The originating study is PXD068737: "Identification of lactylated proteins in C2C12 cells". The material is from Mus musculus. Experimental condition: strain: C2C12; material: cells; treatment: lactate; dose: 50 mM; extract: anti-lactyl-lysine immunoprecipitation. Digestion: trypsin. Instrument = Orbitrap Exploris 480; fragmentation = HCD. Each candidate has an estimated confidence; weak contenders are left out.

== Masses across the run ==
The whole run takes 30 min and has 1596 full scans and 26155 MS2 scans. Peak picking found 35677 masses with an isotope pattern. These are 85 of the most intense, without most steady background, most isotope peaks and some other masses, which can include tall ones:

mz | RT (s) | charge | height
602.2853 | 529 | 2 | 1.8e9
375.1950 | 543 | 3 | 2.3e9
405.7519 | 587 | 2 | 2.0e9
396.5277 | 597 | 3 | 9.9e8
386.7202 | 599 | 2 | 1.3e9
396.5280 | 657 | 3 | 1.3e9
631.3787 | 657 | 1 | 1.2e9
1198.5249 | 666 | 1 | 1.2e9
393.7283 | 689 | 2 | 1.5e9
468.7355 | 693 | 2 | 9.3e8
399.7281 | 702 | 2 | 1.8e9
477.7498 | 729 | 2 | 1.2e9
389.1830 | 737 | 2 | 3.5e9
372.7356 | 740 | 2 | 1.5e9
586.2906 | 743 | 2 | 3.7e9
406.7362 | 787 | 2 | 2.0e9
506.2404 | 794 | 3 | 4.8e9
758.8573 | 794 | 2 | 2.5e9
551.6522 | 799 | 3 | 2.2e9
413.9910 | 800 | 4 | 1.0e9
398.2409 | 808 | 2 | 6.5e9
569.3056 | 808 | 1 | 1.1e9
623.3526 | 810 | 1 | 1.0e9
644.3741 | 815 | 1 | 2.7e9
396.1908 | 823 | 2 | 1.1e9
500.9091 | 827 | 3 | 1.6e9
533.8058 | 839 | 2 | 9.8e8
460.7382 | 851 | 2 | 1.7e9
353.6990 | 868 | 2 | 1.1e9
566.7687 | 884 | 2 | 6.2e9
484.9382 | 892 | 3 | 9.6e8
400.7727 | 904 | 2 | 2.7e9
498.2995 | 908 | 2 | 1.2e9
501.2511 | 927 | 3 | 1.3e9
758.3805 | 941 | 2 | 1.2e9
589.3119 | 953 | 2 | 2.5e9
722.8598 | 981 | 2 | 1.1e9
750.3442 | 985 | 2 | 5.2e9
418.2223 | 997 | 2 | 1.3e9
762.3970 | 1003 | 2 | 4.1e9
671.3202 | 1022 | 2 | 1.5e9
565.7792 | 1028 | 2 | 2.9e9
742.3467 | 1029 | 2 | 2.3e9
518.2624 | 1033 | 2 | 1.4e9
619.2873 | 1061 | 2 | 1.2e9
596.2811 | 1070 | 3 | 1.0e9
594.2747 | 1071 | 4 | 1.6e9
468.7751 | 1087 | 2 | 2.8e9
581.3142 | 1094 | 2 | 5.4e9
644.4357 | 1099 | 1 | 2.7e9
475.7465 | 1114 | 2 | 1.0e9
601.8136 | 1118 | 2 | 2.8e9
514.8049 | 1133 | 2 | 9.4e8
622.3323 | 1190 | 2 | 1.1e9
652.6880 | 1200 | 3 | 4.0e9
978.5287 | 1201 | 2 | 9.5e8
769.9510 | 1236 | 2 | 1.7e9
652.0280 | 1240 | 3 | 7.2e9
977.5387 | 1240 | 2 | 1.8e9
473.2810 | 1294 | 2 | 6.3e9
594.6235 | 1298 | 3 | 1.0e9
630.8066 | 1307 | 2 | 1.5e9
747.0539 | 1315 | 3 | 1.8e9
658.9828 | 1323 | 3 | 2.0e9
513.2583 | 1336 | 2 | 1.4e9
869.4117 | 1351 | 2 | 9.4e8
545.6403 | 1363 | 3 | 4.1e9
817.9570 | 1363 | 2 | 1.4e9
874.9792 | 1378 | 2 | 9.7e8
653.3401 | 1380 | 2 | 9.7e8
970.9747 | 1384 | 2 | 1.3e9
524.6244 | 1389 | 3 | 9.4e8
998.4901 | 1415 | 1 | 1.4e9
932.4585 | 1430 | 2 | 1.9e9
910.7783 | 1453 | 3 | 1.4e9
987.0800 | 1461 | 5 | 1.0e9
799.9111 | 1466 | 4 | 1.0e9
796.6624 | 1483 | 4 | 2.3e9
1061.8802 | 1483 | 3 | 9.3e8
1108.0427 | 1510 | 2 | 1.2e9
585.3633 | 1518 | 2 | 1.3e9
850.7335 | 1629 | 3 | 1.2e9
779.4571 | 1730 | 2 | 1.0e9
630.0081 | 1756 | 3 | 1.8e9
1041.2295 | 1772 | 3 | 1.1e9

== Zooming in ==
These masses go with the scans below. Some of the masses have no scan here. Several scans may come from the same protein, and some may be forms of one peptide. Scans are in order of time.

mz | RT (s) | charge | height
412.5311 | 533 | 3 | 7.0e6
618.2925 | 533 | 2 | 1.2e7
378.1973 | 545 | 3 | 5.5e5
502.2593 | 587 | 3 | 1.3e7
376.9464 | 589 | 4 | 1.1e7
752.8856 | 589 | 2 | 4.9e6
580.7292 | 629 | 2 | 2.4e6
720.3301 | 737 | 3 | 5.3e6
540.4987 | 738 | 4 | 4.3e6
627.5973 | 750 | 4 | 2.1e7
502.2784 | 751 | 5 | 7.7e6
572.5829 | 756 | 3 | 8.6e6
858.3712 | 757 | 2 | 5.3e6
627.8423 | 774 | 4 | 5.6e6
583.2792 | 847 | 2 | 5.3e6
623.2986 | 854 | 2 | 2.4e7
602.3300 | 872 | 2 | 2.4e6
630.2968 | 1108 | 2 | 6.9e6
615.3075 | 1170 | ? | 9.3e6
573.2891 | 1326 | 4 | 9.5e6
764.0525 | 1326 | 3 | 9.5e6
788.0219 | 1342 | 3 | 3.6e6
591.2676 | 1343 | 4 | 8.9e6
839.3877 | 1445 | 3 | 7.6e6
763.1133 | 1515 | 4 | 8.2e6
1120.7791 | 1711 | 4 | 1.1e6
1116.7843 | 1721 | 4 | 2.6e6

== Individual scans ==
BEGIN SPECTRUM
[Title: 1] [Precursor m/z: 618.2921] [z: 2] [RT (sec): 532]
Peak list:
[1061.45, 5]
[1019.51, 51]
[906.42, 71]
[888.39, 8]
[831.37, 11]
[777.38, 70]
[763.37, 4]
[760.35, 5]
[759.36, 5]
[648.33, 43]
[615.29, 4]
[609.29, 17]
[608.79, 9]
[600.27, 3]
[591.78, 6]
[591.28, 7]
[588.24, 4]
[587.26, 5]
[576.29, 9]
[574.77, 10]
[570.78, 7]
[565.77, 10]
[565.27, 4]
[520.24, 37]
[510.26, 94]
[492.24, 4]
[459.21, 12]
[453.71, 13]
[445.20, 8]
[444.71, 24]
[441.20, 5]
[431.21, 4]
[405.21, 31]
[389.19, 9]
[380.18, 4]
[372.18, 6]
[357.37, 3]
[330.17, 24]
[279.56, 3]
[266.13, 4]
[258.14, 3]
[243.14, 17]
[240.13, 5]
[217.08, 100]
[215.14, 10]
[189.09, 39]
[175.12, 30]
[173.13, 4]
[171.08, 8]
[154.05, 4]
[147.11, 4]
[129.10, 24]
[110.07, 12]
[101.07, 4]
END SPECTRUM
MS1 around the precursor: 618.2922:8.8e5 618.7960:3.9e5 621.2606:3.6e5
Peaks accounted for: {"175.12": "y1 +R", "405.21": "y3 +TE", "520.24": "y4 +D", "648.33": "y5 +K", "777.38": "y6 +E", "389.19": "y6^2", "906.42": "y7 +E", "453.71": "y7^2", "1019.51": "y8 +L", "510.26": "y8^2", "574.77": "y9^2 +E", "217.08": "b2 +SE", "330.17": "b3 +L", "459.21": "b4 +E", "831.37": "b7 +EKD", "1061.45": "b9 +TE", "759.36": "y6-H2O", "760.35": "y6-NH3", "380.18": "y6-H2O^2", "888.39": "y7-H2O", "444.71": "y7-H2O^2", "445.20": "y7-NH3^2", "565.77": "y9-H2O^2", "441.20": "b4-H2O", "189.09": "a2", "431.21": "a4", "609.29": "p-H2O^2", "215.14": "internal EL-CO", "240.13": "internal EK-H2O", "243.14": "internal EL", "258.14": "internal EK", "372.18": "internal ELE"}
What it could be:
* SELEEKDTER: 99%
Source protein: Cytospin-A (Specc1l, Q2KN98)

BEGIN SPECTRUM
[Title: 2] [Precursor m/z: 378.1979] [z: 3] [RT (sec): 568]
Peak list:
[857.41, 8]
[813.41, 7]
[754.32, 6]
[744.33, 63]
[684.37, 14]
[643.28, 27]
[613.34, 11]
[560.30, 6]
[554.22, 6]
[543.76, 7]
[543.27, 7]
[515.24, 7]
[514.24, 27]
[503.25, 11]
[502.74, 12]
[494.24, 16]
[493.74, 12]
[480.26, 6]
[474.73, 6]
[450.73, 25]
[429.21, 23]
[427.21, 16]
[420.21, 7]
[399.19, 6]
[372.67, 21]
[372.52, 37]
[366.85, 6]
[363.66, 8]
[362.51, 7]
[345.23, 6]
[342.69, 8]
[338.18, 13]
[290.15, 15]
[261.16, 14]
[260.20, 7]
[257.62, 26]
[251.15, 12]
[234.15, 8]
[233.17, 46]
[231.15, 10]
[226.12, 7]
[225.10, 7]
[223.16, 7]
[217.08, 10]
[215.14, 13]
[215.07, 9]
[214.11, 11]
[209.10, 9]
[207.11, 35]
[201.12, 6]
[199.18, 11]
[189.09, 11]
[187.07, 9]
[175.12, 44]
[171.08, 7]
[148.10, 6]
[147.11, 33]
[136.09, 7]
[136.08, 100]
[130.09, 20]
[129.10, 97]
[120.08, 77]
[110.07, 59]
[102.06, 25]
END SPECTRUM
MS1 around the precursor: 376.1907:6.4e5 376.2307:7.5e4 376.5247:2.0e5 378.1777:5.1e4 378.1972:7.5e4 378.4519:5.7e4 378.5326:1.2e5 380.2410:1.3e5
Peaks accounted for: {"175.12": "y1 +R", "290.15": "y2 +D", "427.21": "y3 +H", "214.11": "y3^2", "514.24": "y4 +S", "257.62": "y4^2", "643.28": "y5 +E", "744.33": "y6 +T", "372.67": "y6^2", "857.41": "y7 +L", "429.21": "y7^2", "502.74": "y8^2 +F", "363.66": "y6-H2O^2", "420.21": "y7-H2O^2", "493.74": "y8-H2O^2", "372.52": "p-NH3^3", "189.09": "internal ES-CO", "215.14": "internal LT", "217.08": "internal ES", "225.10": "internal SH", "233.17": "internal FL-CO", "261.16": "internal FL", "102.06": "immonium E", "110.07": "immonium H", "120.08": "immonium F"}
What it could be:
* KFLTESHDR: 99%
Source protein: Serine protease HTRA1 (Htra1, Q9R118)

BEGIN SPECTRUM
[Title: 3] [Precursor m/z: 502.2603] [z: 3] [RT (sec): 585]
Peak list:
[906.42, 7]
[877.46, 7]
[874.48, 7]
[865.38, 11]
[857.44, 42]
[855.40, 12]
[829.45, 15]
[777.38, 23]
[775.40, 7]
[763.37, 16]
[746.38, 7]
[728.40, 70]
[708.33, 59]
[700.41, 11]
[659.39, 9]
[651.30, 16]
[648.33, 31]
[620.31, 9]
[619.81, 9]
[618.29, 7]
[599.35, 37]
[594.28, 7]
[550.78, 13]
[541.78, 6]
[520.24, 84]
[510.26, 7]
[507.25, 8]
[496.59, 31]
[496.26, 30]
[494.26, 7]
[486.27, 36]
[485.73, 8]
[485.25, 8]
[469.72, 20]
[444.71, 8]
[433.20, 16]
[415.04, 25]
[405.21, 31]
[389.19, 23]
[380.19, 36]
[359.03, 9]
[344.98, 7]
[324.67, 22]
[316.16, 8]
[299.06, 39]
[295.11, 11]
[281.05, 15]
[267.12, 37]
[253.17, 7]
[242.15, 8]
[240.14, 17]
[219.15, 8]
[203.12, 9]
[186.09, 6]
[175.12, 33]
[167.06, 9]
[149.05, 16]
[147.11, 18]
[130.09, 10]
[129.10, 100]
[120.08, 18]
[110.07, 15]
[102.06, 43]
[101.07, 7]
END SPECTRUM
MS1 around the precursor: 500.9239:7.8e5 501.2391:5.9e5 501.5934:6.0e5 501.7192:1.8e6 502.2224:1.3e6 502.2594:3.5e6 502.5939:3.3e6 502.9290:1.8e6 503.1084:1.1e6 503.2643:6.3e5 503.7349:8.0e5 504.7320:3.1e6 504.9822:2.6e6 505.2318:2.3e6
Against scan 1, the neutral mass is about 269.19 Da heavier. Shared peaks include scan 1's y1, y3, y4, y5, y6, y6^2, y7 and y8^2. Shifted by that mass: scan 1's b2 to 486.27 (b4 here), b3 to 599.35 (b5 here), b4 to 728.40 (b6 here).
Peaks accounted for: {"175.12": "y1 +R", "405.21": "y3 +TE", "520.24": "y4 +D", "648.33": "y5 +K", "324.67": "y5^2", "777.38": "y6 +E", "389.19": "y6^2", "906.42": "y7 +E", "510.26": "y8^2 +L", "618.29": "y10^2 +SE", "486.27": "b4", "599.35": "b5 +L", "728.40": "b6 +E", "857.44": "b7 +E", "550.78": "b9^2 +KD", "316.16": "y5-NH3^2", "380.19": "y6-H2O^2", "444.71": "y7-H2O^2", "253.17": "b2-NH3", "541.78": "b9-H2O^2", "700.41": "a6", "829.45": "a7", "496.26": "p-H2O^3", "496.59": "p-NH3^3", "102.06": "immonium E"}
What it could be:
* LRSELEEKDTER: 99%
Source protein: Cytospin-A (Specc1l, Q2KN98)
Further peaks fit a co-eluting peptide: M(ox)FGGSGTSSR, 2+, precursor 501.72. Ions: b2 295.11, y5 507.25, y6 594.28, y7 651.30, y8 708.33, y9 855.40

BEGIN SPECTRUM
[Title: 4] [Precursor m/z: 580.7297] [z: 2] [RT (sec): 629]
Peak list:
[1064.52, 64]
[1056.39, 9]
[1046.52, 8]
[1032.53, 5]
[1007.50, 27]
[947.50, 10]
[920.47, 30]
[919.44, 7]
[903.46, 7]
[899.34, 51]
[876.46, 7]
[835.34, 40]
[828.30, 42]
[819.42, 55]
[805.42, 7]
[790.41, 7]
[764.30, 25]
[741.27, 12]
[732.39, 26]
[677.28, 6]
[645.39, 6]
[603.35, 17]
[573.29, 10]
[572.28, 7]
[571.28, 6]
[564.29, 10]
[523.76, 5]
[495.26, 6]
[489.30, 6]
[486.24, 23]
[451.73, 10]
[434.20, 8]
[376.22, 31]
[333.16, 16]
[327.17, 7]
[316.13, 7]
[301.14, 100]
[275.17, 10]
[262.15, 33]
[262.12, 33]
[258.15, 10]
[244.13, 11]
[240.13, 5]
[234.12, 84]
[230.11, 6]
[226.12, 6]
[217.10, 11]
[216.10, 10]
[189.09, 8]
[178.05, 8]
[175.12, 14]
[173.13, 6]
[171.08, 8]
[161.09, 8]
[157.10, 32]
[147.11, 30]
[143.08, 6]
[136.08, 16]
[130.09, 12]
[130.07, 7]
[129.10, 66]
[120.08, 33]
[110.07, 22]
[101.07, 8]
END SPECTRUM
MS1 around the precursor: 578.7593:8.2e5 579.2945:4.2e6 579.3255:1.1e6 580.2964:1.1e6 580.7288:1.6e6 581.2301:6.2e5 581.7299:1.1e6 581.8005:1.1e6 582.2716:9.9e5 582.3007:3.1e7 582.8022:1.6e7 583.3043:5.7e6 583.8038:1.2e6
Peaks accounted for: {"175.12": "y1 +R", "262.15": "y2 +S", "434.20": "y4 +GD", "741.27": "y6 +C(cam)M(ox)", "828.30": "y7 +S", "899.34": "y8 +A", "262.12": "b2 +NF", "333.16": "b3 +A", "764.30": "y7-CH4SO", "835.34": "y8-CH4SO", "316.13": "b3-NH3", "234.12": "a2", "120.08": "immonium F"}
What it could be:
* NFASC(cam)M(ox)GDSR: 99%
Source protein: Influenza virus NS1A-binding protein homolog (Ivns1abp, Q920Q8)

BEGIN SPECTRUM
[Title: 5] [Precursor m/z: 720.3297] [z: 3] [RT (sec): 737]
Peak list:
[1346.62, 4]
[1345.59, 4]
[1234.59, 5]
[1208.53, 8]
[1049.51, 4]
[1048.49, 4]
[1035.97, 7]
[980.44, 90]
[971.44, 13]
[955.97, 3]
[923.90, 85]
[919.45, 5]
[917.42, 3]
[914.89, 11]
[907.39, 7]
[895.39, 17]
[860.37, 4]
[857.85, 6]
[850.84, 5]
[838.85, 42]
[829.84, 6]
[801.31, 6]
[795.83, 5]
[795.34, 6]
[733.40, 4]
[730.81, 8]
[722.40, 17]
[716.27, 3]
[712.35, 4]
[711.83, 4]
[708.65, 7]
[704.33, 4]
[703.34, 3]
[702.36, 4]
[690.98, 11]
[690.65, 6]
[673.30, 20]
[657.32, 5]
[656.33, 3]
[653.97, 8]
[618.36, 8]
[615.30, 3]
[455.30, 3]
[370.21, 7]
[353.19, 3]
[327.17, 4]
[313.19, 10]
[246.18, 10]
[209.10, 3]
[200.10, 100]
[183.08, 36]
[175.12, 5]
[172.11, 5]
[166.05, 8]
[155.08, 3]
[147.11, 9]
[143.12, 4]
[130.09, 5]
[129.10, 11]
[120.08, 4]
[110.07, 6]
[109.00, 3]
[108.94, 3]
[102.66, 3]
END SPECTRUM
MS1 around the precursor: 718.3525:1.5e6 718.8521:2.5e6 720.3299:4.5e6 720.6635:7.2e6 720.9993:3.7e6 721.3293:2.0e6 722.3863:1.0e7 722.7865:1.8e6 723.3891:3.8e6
Peaks accounted for: {"147.11": "y1 +K", "246.18": "y2 +V", "618.36": "y5 +RSE", "733.40": "y6 +D", "919.45": "y8 +GE", "1048.49": "y9 +E", "1208.53": "y10 +C(cam)", "1345.59": "y11 +H", "673.30": "y11^2", "730.81": "y12^2 +D", "795.34": "y13^2 +E", "838.85": "y14^2 +S", "895.39": "y15^2 +I", "923.90": "y16^2 +G", "980.44": "y17^2 +L", "653.97": "y17^3", "200.10": "b2 +AQ", "313.19": "b3 +L", "370.21": "b4 +G", "129.10": "y1-H2O", "130.09": "y1-NH3", "829.84": "y14-H2O^2", "914.89": "y16-H2O^2", "971.44": "y17-H2O^2", "1035.97": "y18-NH3^2", "183.08": "b2-NH3", "353.19": "b4-NH3", "172.11": "a2", "110.07": "immonium H"}
What it could be:
* AQLGISEDHC(cam)EGEDRSEVK: 99%
Source protein: Cytospin-A (Specc1l, Q2KN98)

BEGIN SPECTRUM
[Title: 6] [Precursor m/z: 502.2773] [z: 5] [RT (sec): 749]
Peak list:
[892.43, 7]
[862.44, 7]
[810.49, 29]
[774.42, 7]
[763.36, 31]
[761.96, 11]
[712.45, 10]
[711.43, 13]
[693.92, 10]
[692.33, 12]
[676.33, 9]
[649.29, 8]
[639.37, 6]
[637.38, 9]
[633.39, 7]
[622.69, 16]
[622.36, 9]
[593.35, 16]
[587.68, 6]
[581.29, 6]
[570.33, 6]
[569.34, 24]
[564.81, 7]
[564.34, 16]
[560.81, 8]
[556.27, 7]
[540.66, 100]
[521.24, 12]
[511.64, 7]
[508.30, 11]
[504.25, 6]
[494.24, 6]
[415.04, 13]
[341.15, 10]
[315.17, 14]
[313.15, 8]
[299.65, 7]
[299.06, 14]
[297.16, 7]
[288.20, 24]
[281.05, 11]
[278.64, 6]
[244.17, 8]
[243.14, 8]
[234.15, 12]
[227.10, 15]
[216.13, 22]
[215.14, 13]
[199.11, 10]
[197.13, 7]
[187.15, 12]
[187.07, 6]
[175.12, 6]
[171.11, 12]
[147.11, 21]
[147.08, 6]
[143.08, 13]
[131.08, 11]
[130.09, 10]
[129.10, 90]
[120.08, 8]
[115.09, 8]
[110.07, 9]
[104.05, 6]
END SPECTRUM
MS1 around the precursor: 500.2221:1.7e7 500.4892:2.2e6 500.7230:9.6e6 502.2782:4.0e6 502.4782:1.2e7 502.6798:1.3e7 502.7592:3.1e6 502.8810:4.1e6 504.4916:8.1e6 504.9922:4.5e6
Peaks accounted for: {"147.11": "y1 +K", "234.15": "y2 +S", "569.34": "y12^2", "633.39": "y13^2 +K", "711.43": "y15^2 +GV", "761.96": "y16^2 +T", "508.30": "y16^3", "810.49": "y17^2 +P", "540.66": "y17^3", "564.34": "y18^3 +A", "593.35": "y19^3 +S", "622.36": "y20^3 +S", "216.13": "b2 +SK", "556.27": "b5 +PEN", "278.64": "b5^2", "129.10": "y1-H2O", "130.09": "y1-NH3", "199.11": "b2-NH3", "313.15": "b6-H2O^2", "297.16": "internal PGAA", "341.15": "internal PEN", "622.69": "y20^3 M+1"}
What it could be:
* SKPENSSSAPTGVKPVRPGAAAALSK: 90%
Source protein: Cytospin-A (Specc1l, Q2KN98)

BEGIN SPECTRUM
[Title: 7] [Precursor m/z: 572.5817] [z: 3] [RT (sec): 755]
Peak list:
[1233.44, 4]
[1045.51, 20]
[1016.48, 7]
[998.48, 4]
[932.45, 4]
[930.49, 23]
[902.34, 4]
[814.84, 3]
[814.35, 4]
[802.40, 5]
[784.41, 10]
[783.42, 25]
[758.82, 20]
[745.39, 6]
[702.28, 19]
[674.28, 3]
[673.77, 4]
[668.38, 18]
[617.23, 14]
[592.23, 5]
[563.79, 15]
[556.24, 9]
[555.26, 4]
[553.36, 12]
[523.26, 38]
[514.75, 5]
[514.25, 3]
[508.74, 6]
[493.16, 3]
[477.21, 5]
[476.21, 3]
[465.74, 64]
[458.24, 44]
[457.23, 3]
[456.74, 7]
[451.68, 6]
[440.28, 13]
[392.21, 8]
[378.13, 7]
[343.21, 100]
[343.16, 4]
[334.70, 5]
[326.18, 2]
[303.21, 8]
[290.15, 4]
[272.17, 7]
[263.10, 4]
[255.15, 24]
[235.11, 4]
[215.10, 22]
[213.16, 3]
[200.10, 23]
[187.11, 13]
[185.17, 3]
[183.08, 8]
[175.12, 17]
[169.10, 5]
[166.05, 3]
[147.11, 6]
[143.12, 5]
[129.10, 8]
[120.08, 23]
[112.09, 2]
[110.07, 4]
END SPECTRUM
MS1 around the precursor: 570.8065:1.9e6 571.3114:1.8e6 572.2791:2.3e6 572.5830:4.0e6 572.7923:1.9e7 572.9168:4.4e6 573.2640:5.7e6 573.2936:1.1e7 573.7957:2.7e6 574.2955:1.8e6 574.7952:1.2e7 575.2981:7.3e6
Relative to scan 5, this peptide measures about 443.24 Da lighter. Shared peaks include that scan's b2. Shifted by that mass, divided by the ion's charge: scan 5's y5 to 175.12 (y1 here), y6 to 290.15 (y2 here), y8 to 476.21 (y4 here), y11 to 902.34 (y7 here), y11^2 to 451.68 (y7^2 here).
Peaks accounted for: {"175.12": "y1 +R", "290.15": "y2 +D", "476.21": "y4 +GE", "902.34": "y7 +HC(cam)E", "451.68": "y7^2", "1233.44": "y10 +SED", "617.23": "y10^2", "673.77": "y11^2 +I", "702.28": "y12^2 +G", "758.82": "y13^2 +L", "200.10": "b2 +AQ", "556.24": "b10^2", "814.35": "y14-NH3^2", "183.08": "b2-NH3", "110.07": "immonium H", "112.09": "immonium R-NH3"}
What it could be:
* AQLGISEDHC(cam)EGEDR: 99%
Source protein: Cytospin-A (Specc1l, Q2KN98)

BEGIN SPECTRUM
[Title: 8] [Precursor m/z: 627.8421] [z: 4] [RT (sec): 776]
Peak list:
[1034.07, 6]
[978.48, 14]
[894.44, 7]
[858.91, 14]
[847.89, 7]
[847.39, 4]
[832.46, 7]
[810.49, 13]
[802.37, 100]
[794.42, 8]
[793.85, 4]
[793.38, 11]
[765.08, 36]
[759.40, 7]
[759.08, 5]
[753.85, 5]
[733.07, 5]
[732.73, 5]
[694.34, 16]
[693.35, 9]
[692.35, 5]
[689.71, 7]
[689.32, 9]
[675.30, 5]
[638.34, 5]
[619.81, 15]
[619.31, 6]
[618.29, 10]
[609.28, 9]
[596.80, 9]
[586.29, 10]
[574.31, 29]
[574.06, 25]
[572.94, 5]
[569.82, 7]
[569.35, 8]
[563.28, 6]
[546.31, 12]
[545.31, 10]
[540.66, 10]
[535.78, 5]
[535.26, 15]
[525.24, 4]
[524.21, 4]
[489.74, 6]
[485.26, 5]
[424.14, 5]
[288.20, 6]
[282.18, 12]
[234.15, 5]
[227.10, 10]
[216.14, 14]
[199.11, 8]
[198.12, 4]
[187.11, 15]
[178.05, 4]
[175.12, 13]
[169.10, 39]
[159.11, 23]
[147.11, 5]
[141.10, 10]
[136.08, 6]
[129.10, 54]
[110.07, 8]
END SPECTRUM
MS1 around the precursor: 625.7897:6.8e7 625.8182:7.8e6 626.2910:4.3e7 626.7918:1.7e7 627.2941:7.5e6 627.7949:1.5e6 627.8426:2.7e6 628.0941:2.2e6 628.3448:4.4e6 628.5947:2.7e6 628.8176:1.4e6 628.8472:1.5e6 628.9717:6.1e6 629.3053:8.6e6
Relative to scan 6, the neutral mass is about 0.99 Da heavier. The peaks in common include scan 6's b2, y1, y2, y12^2, y17^2 and y17^3.
Peaks accounted for: {"147.11": "y1 +K", "234.15": "y2 +S", "569.35": "y12^2", "810.49": "y17^2", "540.66": "y17^3", "1034.07": "y22^2", "689.71": "y22^3", "732.73": "y23^3 +E", "765.08": "y24^3 +P", "574.06": "y24^4", "216.14": "b2 +SK", "759.08": "b24^3", "129.10": "y1-H2O", "198.12": "b2-H2O", "199.11": "b2-NH3", "574.31": "y24^4 M+1"}
What it could be:
* SKPEN(deam)SSSAPTGVKPVRPGAAAALSK: 70%
Source protein: Cytospin-A (Specc1l, Q2KN98), if the peptide is right

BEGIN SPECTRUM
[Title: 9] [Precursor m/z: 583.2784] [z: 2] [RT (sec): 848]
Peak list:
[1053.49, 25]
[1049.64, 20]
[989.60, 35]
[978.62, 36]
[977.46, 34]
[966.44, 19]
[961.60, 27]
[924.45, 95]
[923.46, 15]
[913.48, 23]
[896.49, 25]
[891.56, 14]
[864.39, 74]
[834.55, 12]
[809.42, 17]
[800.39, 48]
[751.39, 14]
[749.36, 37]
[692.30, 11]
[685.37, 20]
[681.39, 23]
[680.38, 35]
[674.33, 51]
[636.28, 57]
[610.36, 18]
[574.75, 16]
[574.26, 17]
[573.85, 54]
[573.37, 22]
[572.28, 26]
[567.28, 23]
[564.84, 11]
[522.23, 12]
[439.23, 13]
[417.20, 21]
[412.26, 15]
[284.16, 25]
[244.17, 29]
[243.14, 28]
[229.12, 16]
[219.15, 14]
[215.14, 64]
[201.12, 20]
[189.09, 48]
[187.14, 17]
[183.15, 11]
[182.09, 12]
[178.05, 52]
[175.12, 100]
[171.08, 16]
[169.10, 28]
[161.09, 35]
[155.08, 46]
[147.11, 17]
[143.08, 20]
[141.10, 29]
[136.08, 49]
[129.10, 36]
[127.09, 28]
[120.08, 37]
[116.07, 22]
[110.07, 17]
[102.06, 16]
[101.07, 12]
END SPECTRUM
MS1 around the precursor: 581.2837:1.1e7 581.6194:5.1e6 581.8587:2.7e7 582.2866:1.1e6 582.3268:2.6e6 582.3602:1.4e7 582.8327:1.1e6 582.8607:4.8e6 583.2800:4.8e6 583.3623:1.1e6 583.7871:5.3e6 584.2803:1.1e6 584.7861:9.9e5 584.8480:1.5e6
Peaks accounted for: {"175.12": "y1 +R", "522.23": "y4 +EM(ox)A", "636.28": "y5 +N", "749.36": "y6 +I", "864.39": "y7 +D", "189.09": "b2 +ST", "417.20": "b4 +LD", "572.28": "y5-CH4SO", "685.37": "y6-CH4SO", "800.39": "y7-CH4SO", "913.48": "y8-CH4SO", "171.08": "b2-H2O", "284.16": "b3-H2O", "161.09": "a2", "102.06": "immonium E"}
What it could be:
* STLDINEM(ox)AR: 90%
Source protein: Cytospin-A (Specc1l, Q2KN98)

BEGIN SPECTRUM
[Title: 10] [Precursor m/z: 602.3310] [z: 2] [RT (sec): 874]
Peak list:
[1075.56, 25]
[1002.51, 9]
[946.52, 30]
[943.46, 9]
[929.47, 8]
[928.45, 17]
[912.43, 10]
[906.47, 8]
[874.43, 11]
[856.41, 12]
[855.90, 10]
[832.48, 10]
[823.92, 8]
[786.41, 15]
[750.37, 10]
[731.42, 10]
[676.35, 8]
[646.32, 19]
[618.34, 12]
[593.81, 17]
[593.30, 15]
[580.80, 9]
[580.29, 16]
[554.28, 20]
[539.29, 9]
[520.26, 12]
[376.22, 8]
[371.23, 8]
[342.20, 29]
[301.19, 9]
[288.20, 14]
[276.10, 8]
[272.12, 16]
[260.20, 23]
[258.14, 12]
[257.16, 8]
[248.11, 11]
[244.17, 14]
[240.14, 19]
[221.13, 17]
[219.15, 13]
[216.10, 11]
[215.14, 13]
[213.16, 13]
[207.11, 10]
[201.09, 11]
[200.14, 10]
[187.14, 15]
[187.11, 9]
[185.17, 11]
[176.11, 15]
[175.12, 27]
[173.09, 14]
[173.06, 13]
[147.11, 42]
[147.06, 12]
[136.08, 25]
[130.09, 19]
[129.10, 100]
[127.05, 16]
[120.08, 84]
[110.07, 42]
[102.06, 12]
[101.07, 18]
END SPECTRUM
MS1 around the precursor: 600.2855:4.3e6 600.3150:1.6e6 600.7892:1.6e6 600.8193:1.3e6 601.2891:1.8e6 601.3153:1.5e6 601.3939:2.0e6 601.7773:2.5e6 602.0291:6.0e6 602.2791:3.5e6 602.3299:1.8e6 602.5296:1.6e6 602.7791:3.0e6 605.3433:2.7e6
Peaks accounted for: {"175.12": "y1 +R", "618.34": "y5", "731.42": "y6 +L", "832.48": "y7 +T", "946.52": "y8 +N", "1075.56": "y9 +E", "258.14": "b2 +KE", "257.16": "y2-NH3", "929.47": "y8-NH3", "240.14": "b2-H2O", "593.81": "p-NH3^2", "102.06": "immonium E"}
What it could be:
* KENTLNMVVR: 99%
Source protein: Serine protease HTRA1 (Htra1, Q9R118)

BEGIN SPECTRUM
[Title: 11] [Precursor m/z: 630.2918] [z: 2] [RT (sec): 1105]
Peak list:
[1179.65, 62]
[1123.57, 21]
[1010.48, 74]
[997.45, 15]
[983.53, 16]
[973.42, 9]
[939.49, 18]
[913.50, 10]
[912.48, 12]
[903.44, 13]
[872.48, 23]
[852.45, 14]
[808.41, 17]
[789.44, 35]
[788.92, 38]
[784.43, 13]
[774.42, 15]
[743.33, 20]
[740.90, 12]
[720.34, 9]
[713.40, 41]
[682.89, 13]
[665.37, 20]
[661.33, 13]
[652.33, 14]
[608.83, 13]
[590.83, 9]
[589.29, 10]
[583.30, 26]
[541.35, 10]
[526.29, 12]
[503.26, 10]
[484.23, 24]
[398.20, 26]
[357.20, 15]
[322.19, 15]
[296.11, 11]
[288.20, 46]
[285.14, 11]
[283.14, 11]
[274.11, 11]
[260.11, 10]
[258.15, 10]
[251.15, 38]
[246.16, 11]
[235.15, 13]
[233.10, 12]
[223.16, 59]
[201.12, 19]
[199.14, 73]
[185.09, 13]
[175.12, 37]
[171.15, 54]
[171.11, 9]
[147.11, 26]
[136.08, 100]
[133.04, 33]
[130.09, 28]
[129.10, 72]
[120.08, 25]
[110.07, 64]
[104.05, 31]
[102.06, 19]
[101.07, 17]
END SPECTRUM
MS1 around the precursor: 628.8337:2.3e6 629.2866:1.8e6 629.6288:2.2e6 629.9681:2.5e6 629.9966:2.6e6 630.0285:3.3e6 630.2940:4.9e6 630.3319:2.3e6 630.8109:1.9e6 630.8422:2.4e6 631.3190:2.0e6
Peaks accounted for: {"175.12": "y1 +R", "589.29": "y5", "720.34": "y6 +M", "997.45": "y8 +NY", "235.15": "a2", "102.06": "immonium E", "104.05": "immonium M", "136.08": "immonium Y"}
What it could be:
* VYNYMN(deam)AVER: 45%
Source protein: Cytospin-A (Specc1l, Q2KN98), if the peptide is right

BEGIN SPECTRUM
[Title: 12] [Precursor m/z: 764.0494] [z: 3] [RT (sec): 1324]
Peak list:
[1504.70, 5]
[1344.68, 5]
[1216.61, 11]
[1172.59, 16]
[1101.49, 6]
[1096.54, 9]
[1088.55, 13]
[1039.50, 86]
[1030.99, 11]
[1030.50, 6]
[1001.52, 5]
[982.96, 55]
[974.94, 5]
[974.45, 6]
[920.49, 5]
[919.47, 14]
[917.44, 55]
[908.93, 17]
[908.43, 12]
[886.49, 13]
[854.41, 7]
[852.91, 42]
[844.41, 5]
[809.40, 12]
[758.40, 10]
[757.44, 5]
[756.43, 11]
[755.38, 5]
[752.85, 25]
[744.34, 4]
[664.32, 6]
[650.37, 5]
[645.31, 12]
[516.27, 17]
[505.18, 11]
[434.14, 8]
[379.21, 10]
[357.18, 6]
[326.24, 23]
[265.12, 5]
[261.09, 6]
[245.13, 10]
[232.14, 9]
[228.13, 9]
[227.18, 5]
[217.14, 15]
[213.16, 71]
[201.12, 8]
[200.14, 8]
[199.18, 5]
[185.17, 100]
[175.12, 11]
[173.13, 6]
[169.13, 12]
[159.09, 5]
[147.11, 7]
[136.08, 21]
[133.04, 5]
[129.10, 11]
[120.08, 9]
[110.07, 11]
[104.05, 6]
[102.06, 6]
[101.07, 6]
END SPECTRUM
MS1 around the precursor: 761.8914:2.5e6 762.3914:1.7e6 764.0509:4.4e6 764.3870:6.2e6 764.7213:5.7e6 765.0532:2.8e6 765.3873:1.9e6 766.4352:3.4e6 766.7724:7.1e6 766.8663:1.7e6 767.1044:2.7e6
Peaks accounted for: {"175.12": "y1 +R", "232.14": "y2 +G", "379.21": "y3 +F", "516.27": "y4 +H", "645.31": "y5 +E", "758.40": "y6 +L", "886.49": "y7 +K", "1001.52": "y8 +D", "1088.55": "y9 +S", "1216.61": "y10 +Q", "1344.68": "y11 +Q", "1504.70": "y12 +C(cam)", "752.85": "y12^2", "809.40": "y13^2 +L", "852.91": "y14^2 +S", "917.44": "y15^2 +E", "982.96": "y16^2 +M", "1039.50": "y17^2 +L", "213.16": "b2 +VI", "326.24": "b3 +L", "664.32": "y11-NH3^2", "744.34": "y12-NH3^2", "844.41": "y14-NH3^2", "908.43": "y15-H2O^2", "908.93": "y15-NH3^2", "974.45": "y16-NH3^2", "1030.50": "y17-H2O^2", "1030.99": "y17-NH3^2", "185.17": "a2", "173.13": "internal SL-CO", "199.18": "internal IL-CO", "201.12": "internal SL", "217.14": "internal LM-CO", "227.18": "internal IL", "245.13": "internal LM", "261.09": "internal ME", "101.07": "immonium Q", "102.06": "immonium E", "104.05": "immonium M", "110.07": "immonium H", "120.08": "immonium F", "133.04": "immonium C(cam)"}
What it could be:
* VILMESLC(cam)QQSDKLEHFGR: 99%
Source protein: Cytospin-A (Specc1l, Q2KN98)

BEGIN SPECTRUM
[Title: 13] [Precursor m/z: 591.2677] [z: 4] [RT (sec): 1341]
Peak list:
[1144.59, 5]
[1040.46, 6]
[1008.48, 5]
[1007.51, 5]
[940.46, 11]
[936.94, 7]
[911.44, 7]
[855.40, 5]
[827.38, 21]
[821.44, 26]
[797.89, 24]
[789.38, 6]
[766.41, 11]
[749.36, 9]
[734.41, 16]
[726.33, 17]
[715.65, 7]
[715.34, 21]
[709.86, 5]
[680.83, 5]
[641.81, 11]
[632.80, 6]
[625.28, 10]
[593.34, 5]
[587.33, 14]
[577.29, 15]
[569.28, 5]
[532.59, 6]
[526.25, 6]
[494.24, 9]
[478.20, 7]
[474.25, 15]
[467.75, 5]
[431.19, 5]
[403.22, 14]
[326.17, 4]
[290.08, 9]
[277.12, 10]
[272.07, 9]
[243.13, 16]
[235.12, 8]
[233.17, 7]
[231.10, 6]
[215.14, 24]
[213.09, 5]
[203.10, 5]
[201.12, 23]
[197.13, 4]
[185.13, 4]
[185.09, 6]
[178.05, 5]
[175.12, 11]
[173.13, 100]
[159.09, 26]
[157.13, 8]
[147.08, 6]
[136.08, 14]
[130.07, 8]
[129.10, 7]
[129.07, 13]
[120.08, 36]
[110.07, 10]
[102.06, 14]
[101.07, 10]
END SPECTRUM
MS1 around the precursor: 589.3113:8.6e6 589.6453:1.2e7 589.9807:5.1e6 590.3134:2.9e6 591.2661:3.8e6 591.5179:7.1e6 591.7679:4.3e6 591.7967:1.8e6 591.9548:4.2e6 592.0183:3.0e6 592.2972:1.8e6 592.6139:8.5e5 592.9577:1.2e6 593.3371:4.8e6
Peaks accounted for: {"175.12": "y1 +R", "403.22": "y3 +PM", "474.25": "y4 +A", "587.33": "y5 +L", "734.41": "y6 +F", "821.44": "y7 +S", "1007.51": "y8 +W", "1144.59": "y9 +H", "680.83": "y11^2 +TD", "749.36": "y12^2 +H", "797.89": "y13^2 +P", "855.40": "y14^2 +D", "936.94": "y15^2 +Y", "201.12": "b2 +TV", "789.38": "y13-NH3^2", "173.13": "a2", "157.13": "internal LA-CO", "185.09": "internal DP-CO", "185.13": "internal LA", "213.09": "internal DP", "235.12": "internal PH", "272.07": "internal EC(cam)-H2O", "290.08": "internal EC(cam)", "102.06": "immonium E", "110.07": "immonium H", "120.08": "immonium F", "136.08": "immonium Y", "159.09": "immonium W"}
What it could be:
* TVEC(cam)YDPHTDHWSFLAPMR: 99%
Source protein: Influenza virus NS1A-binding protein homolog (Ivns1abp, Q920Q8)

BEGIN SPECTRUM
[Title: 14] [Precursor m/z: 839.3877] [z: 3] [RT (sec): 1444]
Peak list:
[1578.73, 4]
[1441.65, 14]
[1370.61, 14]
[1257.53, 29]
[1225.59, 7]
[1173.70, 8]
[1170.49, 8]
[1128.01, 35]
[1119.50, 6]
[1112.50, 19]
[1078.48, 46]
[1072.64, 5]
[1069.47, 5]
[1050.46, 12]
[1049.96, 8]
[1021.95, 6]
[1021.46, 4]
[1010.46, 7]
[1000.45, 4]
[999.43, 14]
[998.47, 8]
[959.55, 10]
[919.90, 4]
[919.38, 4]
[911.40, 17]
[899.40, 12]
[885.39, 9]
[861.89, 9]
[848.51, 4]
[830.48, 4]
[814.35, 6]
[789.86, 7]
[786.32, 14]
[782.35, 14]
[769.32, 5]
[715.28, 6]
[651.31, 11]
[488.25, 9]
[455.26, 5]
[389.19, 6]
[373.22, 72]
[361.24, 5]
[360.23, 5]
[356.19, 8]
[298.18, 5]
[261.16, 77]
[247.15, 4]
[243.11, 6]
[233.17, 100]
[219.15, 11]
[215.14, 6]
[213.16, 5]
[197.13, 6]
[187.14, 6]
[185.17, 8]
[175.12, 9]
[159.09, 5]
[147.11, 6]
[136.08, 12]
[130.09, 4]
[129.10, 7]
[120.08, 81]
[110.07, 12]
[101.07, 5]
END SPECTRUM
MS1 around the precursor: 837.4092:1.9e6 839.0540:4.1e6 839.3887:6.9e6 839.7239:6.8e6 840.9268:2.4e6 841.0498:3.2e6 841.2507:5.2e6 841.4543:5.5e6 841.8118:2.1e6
Peaks accounted for: {"175.12": "y1 +R", "373.22": "y3 +PT", "488.25": "y4 +D", "651.31": "y5 +Y", "782.35": "y6 +M", "911.40": "y7 +E", "1010.46": "y8 +V", "1170.49": "y9 +C(cam)", "1257.53": "y10 +S", "1370.61": "y11 +I", "1441.65": "y12 +A", "1578.73": "y13 +H", "789.86": "y13^2", "861.89": "y15^2 +GS", "1049.96": "y19^2", "1078.48": "y20^2 +G", "1128.01": "y21^2 +V", "261.16": "b2 +LF", "360.23": "b3 +V", "356.19": "y3-NH3", "1069.47": "y20-H2O^2", "1119.50": "y21-NH3^2", "233.17": "a2", "219.15": "internal FV-CO", "247.15": "internal FV", "110.07": "immonium H", "120.08": "immonium F", "136.08": "immonium Y", "1050.46": "y19^2 M+1"}
What it could be:
* LFVGGGFDGSHAISC(cam)VEMYDPTR with an M+1 precursor: 99%
Source protein: Influenza virus NS1A-binding protein homolog (Ivns1abp, Q920Q8)

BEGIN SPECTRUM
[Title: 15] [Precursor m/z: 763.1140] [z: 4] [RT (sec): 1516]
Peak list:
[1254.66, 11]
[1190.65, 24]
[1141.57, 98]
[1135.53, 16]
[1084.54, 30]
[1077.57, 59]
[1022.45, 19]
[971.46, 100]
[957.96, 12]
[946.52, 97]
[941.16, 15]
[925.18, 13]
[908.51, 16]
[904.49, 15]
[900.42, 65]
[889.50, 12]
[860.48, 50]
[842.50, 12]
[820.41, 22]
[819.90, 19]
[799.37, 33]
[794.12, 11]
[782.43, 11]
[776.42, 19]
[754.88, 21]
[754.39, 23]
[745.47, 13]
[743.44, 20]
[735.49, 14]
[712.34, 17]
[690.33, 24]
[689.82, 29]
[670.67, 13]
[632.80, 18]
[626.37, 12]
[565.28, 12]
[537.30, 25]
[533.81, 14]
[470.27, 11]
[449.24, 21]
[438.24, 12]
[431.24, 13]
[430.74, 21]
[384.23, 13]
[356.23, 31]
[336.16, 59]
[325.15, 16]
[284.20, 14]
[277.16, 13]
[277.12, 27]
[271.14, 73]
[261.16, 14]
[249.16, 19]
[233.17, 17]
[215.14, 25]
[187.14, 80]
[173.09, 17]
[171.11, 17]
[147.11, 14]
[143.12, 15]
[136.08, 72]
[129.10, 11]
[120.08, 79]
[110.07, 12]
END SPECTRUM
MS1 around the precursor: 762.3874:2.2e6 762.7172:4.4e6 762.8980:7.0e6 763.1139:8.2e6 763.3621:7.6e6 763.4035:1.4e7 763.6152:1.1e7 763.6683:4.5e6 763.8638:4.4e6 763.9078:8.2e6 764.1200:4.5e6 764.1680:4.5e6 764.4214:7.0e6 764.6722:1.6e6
Peaks accounted for: {"147.11": "y1 +K", "470.27": "y4 +SHV", "626.37": "y6 +GV", "860.48": "y8 +PH", "430.74": "y8^2", "632.80": "y12^2", "689.82": "y13^2 +N", "819.90": "y15^2 +IF", "957.96": "y17^2 +FE", "171.11": "b2 +AV", "284.20": "b3 +L", "1022.45": "b9", "1135.53": "b10 +L", "129.10": "y1-H2O", "143.12": "a2", "110.07": "immonium H", "120.08": "immonium F", "136.08": "immonium Y", "820.41": "y15^2 M+1"}
What it could be:
* AVLAC(cam)C(cam)SPYLFEIFNSDSDPHGVSHVK: 90%
Source protein: Influenza virus NS1A-binding protein homolog (Ivns1abp, Q920Q8)
Further peaks fit a co-eluting peptide: VGNLGLATSFFNER, 2+, precursor 762.90. Ions: b3 271.14, b4 384.23, y4 565.28, y5 712.34, y6 799.37, y7 900.42, y8 971.46, y9 1084.54, y10 1141.57, y11 1254.66

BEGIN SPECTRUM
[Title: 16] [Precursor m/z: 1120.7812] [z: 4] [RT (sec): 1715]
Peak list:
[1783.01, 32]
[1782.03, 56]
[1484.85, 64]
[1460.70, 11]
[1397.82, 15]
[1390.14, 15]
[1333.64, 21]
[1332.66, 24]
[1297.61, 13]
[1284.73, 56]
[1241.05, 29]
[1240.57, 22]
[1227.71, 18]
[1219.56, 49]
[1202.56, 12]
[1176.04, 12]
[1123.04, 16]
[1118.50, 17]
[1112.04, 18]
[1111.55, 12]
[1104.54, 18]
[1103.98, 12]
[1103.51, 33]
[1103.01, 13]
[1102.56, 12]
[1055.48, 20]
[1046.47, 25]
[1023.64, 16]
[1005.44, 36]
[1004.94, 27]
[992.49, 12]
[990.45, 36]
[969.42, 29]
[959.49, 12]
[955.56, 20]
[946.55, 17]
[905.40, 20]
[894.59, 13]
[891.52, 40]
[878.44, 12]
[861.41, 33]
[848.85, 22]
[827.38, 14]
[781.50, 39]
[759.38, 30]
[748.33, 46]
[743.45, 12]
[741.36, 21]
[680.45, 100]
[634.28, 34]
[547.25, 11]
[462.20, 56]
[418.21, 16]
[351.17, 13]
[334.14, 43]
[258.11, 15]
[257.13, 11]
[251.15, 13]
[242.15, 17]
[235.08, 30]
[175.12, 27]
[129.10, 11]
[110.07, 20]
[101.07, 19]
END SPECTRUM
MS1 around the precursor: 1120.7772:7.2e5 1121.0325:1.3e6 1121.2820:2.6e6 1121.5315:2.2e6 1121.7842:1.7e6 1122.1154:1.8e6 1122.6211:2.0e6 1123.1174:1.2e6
Peaks accounted for: {"175.12": "y1 +R", "418.21": "y3 +NE", "547.25": "y4 +E", "634.28": "y5 +S", "748.33": "y6 +N", "861.41": "y7 +L", "990.45": "y8 +E", "1118.50": "y9 +Q", "1219.56": "y10 +T", "1332.66": "y11 +I", "1460.70": "y12 +Q", "251.15": "b2 +IH", "848.85": "b14^2", "905.40": "b15^2 +L", "969.42": "b16^2 +Q", "1004.94": "b17^2 +A", "1055.48": "b18^2 +T", "1176.04": "b20^2 +LQ", "1240.57": "b21^2 +E", "827.38": "b21^3", "1390.14": "b24^2 +LAD", "992.49": "y17-NH3^2", "1046.47": "b18-H2O^2", "1103.01": "b19-H2O^2", "1103.51": "b19-NH3^2", "101.07": "immonium Q", "110.07": "immonium H", "1005.44": "b17^2 M+1"}
What it could be:
* IHQM(ox)EENQHSTSEELQATLQELADLQQITQELNSENER: 99%
Source protein: Cytospin-A (Specc1l, Q2KN98)

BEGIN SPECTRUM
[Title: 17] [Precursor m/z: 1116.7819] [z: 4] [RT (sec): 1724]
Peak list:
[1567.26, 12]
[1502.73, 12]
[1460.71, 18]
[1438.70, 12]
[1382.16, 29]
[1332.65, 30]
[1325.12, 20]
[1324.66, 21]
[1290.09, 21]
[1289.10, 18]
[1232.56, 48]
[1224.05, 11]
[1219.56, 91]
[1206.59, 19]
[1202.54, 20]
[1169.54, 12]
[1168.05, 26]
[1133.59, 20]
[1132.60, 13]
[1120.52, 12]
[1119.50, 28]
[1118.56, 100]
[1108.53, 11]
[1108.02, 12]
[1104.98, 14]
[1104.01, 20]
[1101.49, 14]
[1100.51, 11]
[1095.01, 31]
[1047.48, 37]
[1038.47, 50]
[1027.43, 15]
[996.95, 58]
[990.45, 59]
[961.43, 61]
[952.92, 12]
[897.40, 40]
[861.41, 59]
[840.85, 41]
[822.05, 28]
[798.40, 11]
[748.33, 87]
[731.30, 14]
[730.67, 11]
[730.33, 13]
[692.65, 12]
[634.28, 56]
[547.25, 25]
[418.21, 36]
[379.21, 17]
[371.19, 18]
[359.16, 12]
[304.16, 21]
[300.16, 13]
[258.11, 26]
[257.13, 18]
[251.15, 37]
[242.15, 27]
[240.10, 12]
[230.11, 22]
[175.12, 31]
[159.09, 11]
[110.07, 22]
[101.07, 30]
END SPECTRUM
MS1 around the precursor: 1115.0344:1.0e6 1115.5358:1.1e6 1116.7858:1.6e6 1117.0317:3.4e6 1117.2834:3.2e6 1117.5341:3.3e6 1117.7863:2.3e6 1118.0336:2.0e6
Relative to scan 16, the neutral mass is about 16.00 Da lighter. Recurring here: scan 16's y4, y5, y6, y7, y8, y10, y11 and y12. Shifted by that mass, divided by the ion's charge: that scan's b14^2 to 840.85, b15^2 to 897.40, b16^2 to 961.43, b17^2 to 996.95, b18^2 to 1047.48.
Peaks accounted for: {"175.12": "y1 +R", "304.16": "y2 +E", "418.21": "y3 +N", "547.25": "y4 +E", "634.28": "y5 +S", "748.33": "y6 +N", "861.41": "y7 +L", "990.45": "y8 +E", "1219.56": "y10 +TQ", "1332.65": "y11 +I", "1460.71": "y12 +Q", "251.15": "b2 +IH", "379.21": "b3 +Q", "840.85": "b14^2", "897.40": "b15^2 +L", "961.43": "b16^2 +Q", "996.95": "b17^2 +A", "1047.48": "b18^2 +T", "1104.01": "b19^2 +L", "1168.05": "b20^2 +Q", "1232.56": "b21^2 +E", "822.05": "b21^3", "1289.10": "b22^2 +L", "731.30": "y6-NH3", "1100.51": "y9-H2O", "1101.49": "y9-NH3", "1202.54": "y10-NH3", "952.92": "b16-NH3^2", "1038.47": "b18-H2O^2", "1095.01": "b19-H2O^2", "1224.05": "b21-NH3^2", "230.11": "internal TQ", "240.10": "internal QE-H2O", "242.15": "internal LQ", "257.13": "internal QQ", "258.11": "internal QE", "300.16": "internal LAD", "359.16": "internal TQE", "371.19": "internal ELQ", "101.07": "immonium Q", "110.07": "immonium H"}
What it could be:
* IHQMEENQHSTSEELQATLQELADLQQITQELNSENER: 99%
Source protein: Cytospin-A (Specc1l, Q2KN98)

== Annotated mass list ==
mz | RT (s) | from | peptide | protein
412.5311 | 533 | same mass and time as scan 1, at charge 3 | SELEEKDTER | Specc1l
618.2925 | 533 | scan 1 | SELEEKDTER | Specc1l
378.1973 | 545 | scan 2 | KFLTESHDR | Htra1
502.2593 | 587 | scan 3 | LRSELEEKDTER | Specc1l
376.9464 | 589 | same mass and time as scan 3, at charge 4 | LRSELEEKDTER | Specc1l
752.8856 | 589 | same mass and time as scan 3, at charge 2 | LRSELEEKDTER | Specc1l
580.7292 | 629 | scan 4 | NFASC(cam)M(ox)GDSR | Ivns1abp
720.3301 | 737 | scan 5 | AQLGISEDHC(cam)EGEDRSEVK | Specc1l
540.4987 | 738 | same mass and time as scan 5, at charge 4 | AQLGISEDHC(cam)EGEDRSEVK | Specc1l
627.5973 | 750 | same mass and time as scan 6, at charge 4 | SKPENSSSAPTGVKPVRPGAAAALSK | Specc1l
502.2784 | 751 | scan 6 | SKPENSSSAPTGVKPVRPGAAAALSK | Specc1l
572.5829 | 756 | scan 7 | AQLGISEDHC(cam)EGEDR | Specc1l
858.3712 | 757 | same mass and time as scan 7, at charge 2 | AQLGISEDHC(cam)EGEDR | Specc1l
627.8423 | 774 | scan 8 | SKPEN(deam)SSSAPTGVKPVRPGAAAALSK (uncertain) | Specc1l, if the peptide is right
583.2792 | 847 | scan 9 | STLDINEM(ox)AR | Specc1l
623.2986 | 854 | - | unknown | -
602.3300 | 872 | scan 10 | KENTLNMVVR | Htra1
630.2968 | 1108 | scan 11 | VYNYMN(deam)AVER (only a guess) | Specc1l, if the peptide is right
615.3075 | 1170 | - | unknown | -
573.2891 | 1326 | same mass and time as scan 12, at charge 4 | VILMESLC(cam)QQSDKLEHFGR | Specc1l
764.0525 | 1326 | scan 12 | VILMESLC(cam)QQSDKLEHFGR | Specc1l
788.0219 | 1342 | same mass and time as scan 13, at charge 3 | TVEC(cam)YDPHTDHWSFLAPMR | Ivns1abp
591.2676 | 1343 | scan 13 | TVEC(cam)YDPHTDHWSFLAPMR | Ivns1abp
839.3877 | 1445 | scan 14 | LFVGGGFDGSHAISC(cam)VEMYDPTR with an M+1 precursor | Ivns1abp
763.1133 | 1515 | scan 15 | AVLAC(cam)C(cam)SPYLFEIFNSDSDPHGVSHVK | Ivns1abp
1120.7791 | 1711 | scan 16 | IHQM(ox)EENQHSTSEELQATLQELADLQQITQELNSENER | Specc1l
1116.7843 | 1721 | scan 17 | IHQMEENQHSTSEELQATLQELADLQQITQELNSENER | Specc1l

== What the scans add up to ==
- Scans 1, 3, 5, 6, 7, 9, 12, 16 and 17: 8 peptides of Cytospin-A (Specc1l, Q2KN98). These scans cover residues 26-51, 211-229, 401-438, 444-462, 673-684 and 1087-1096 of its 1118 residues. Scans 8 and 11 may belong here too.
- Scans 2 and 10: 2 peptides of Serine protease HTRA1 (Htra1, Q9R118). These scans cover residues 362-370 and 454-463 of its 480 residues.
- Scans 4, 13, 14 and 15: 4 peptides of Influenza virus NS1A-binding protein homolog (Ivns1abp, Q920Q8). These scans cover residues 48-74, 139-148, 384-402 and 561-583 of its 642 residues.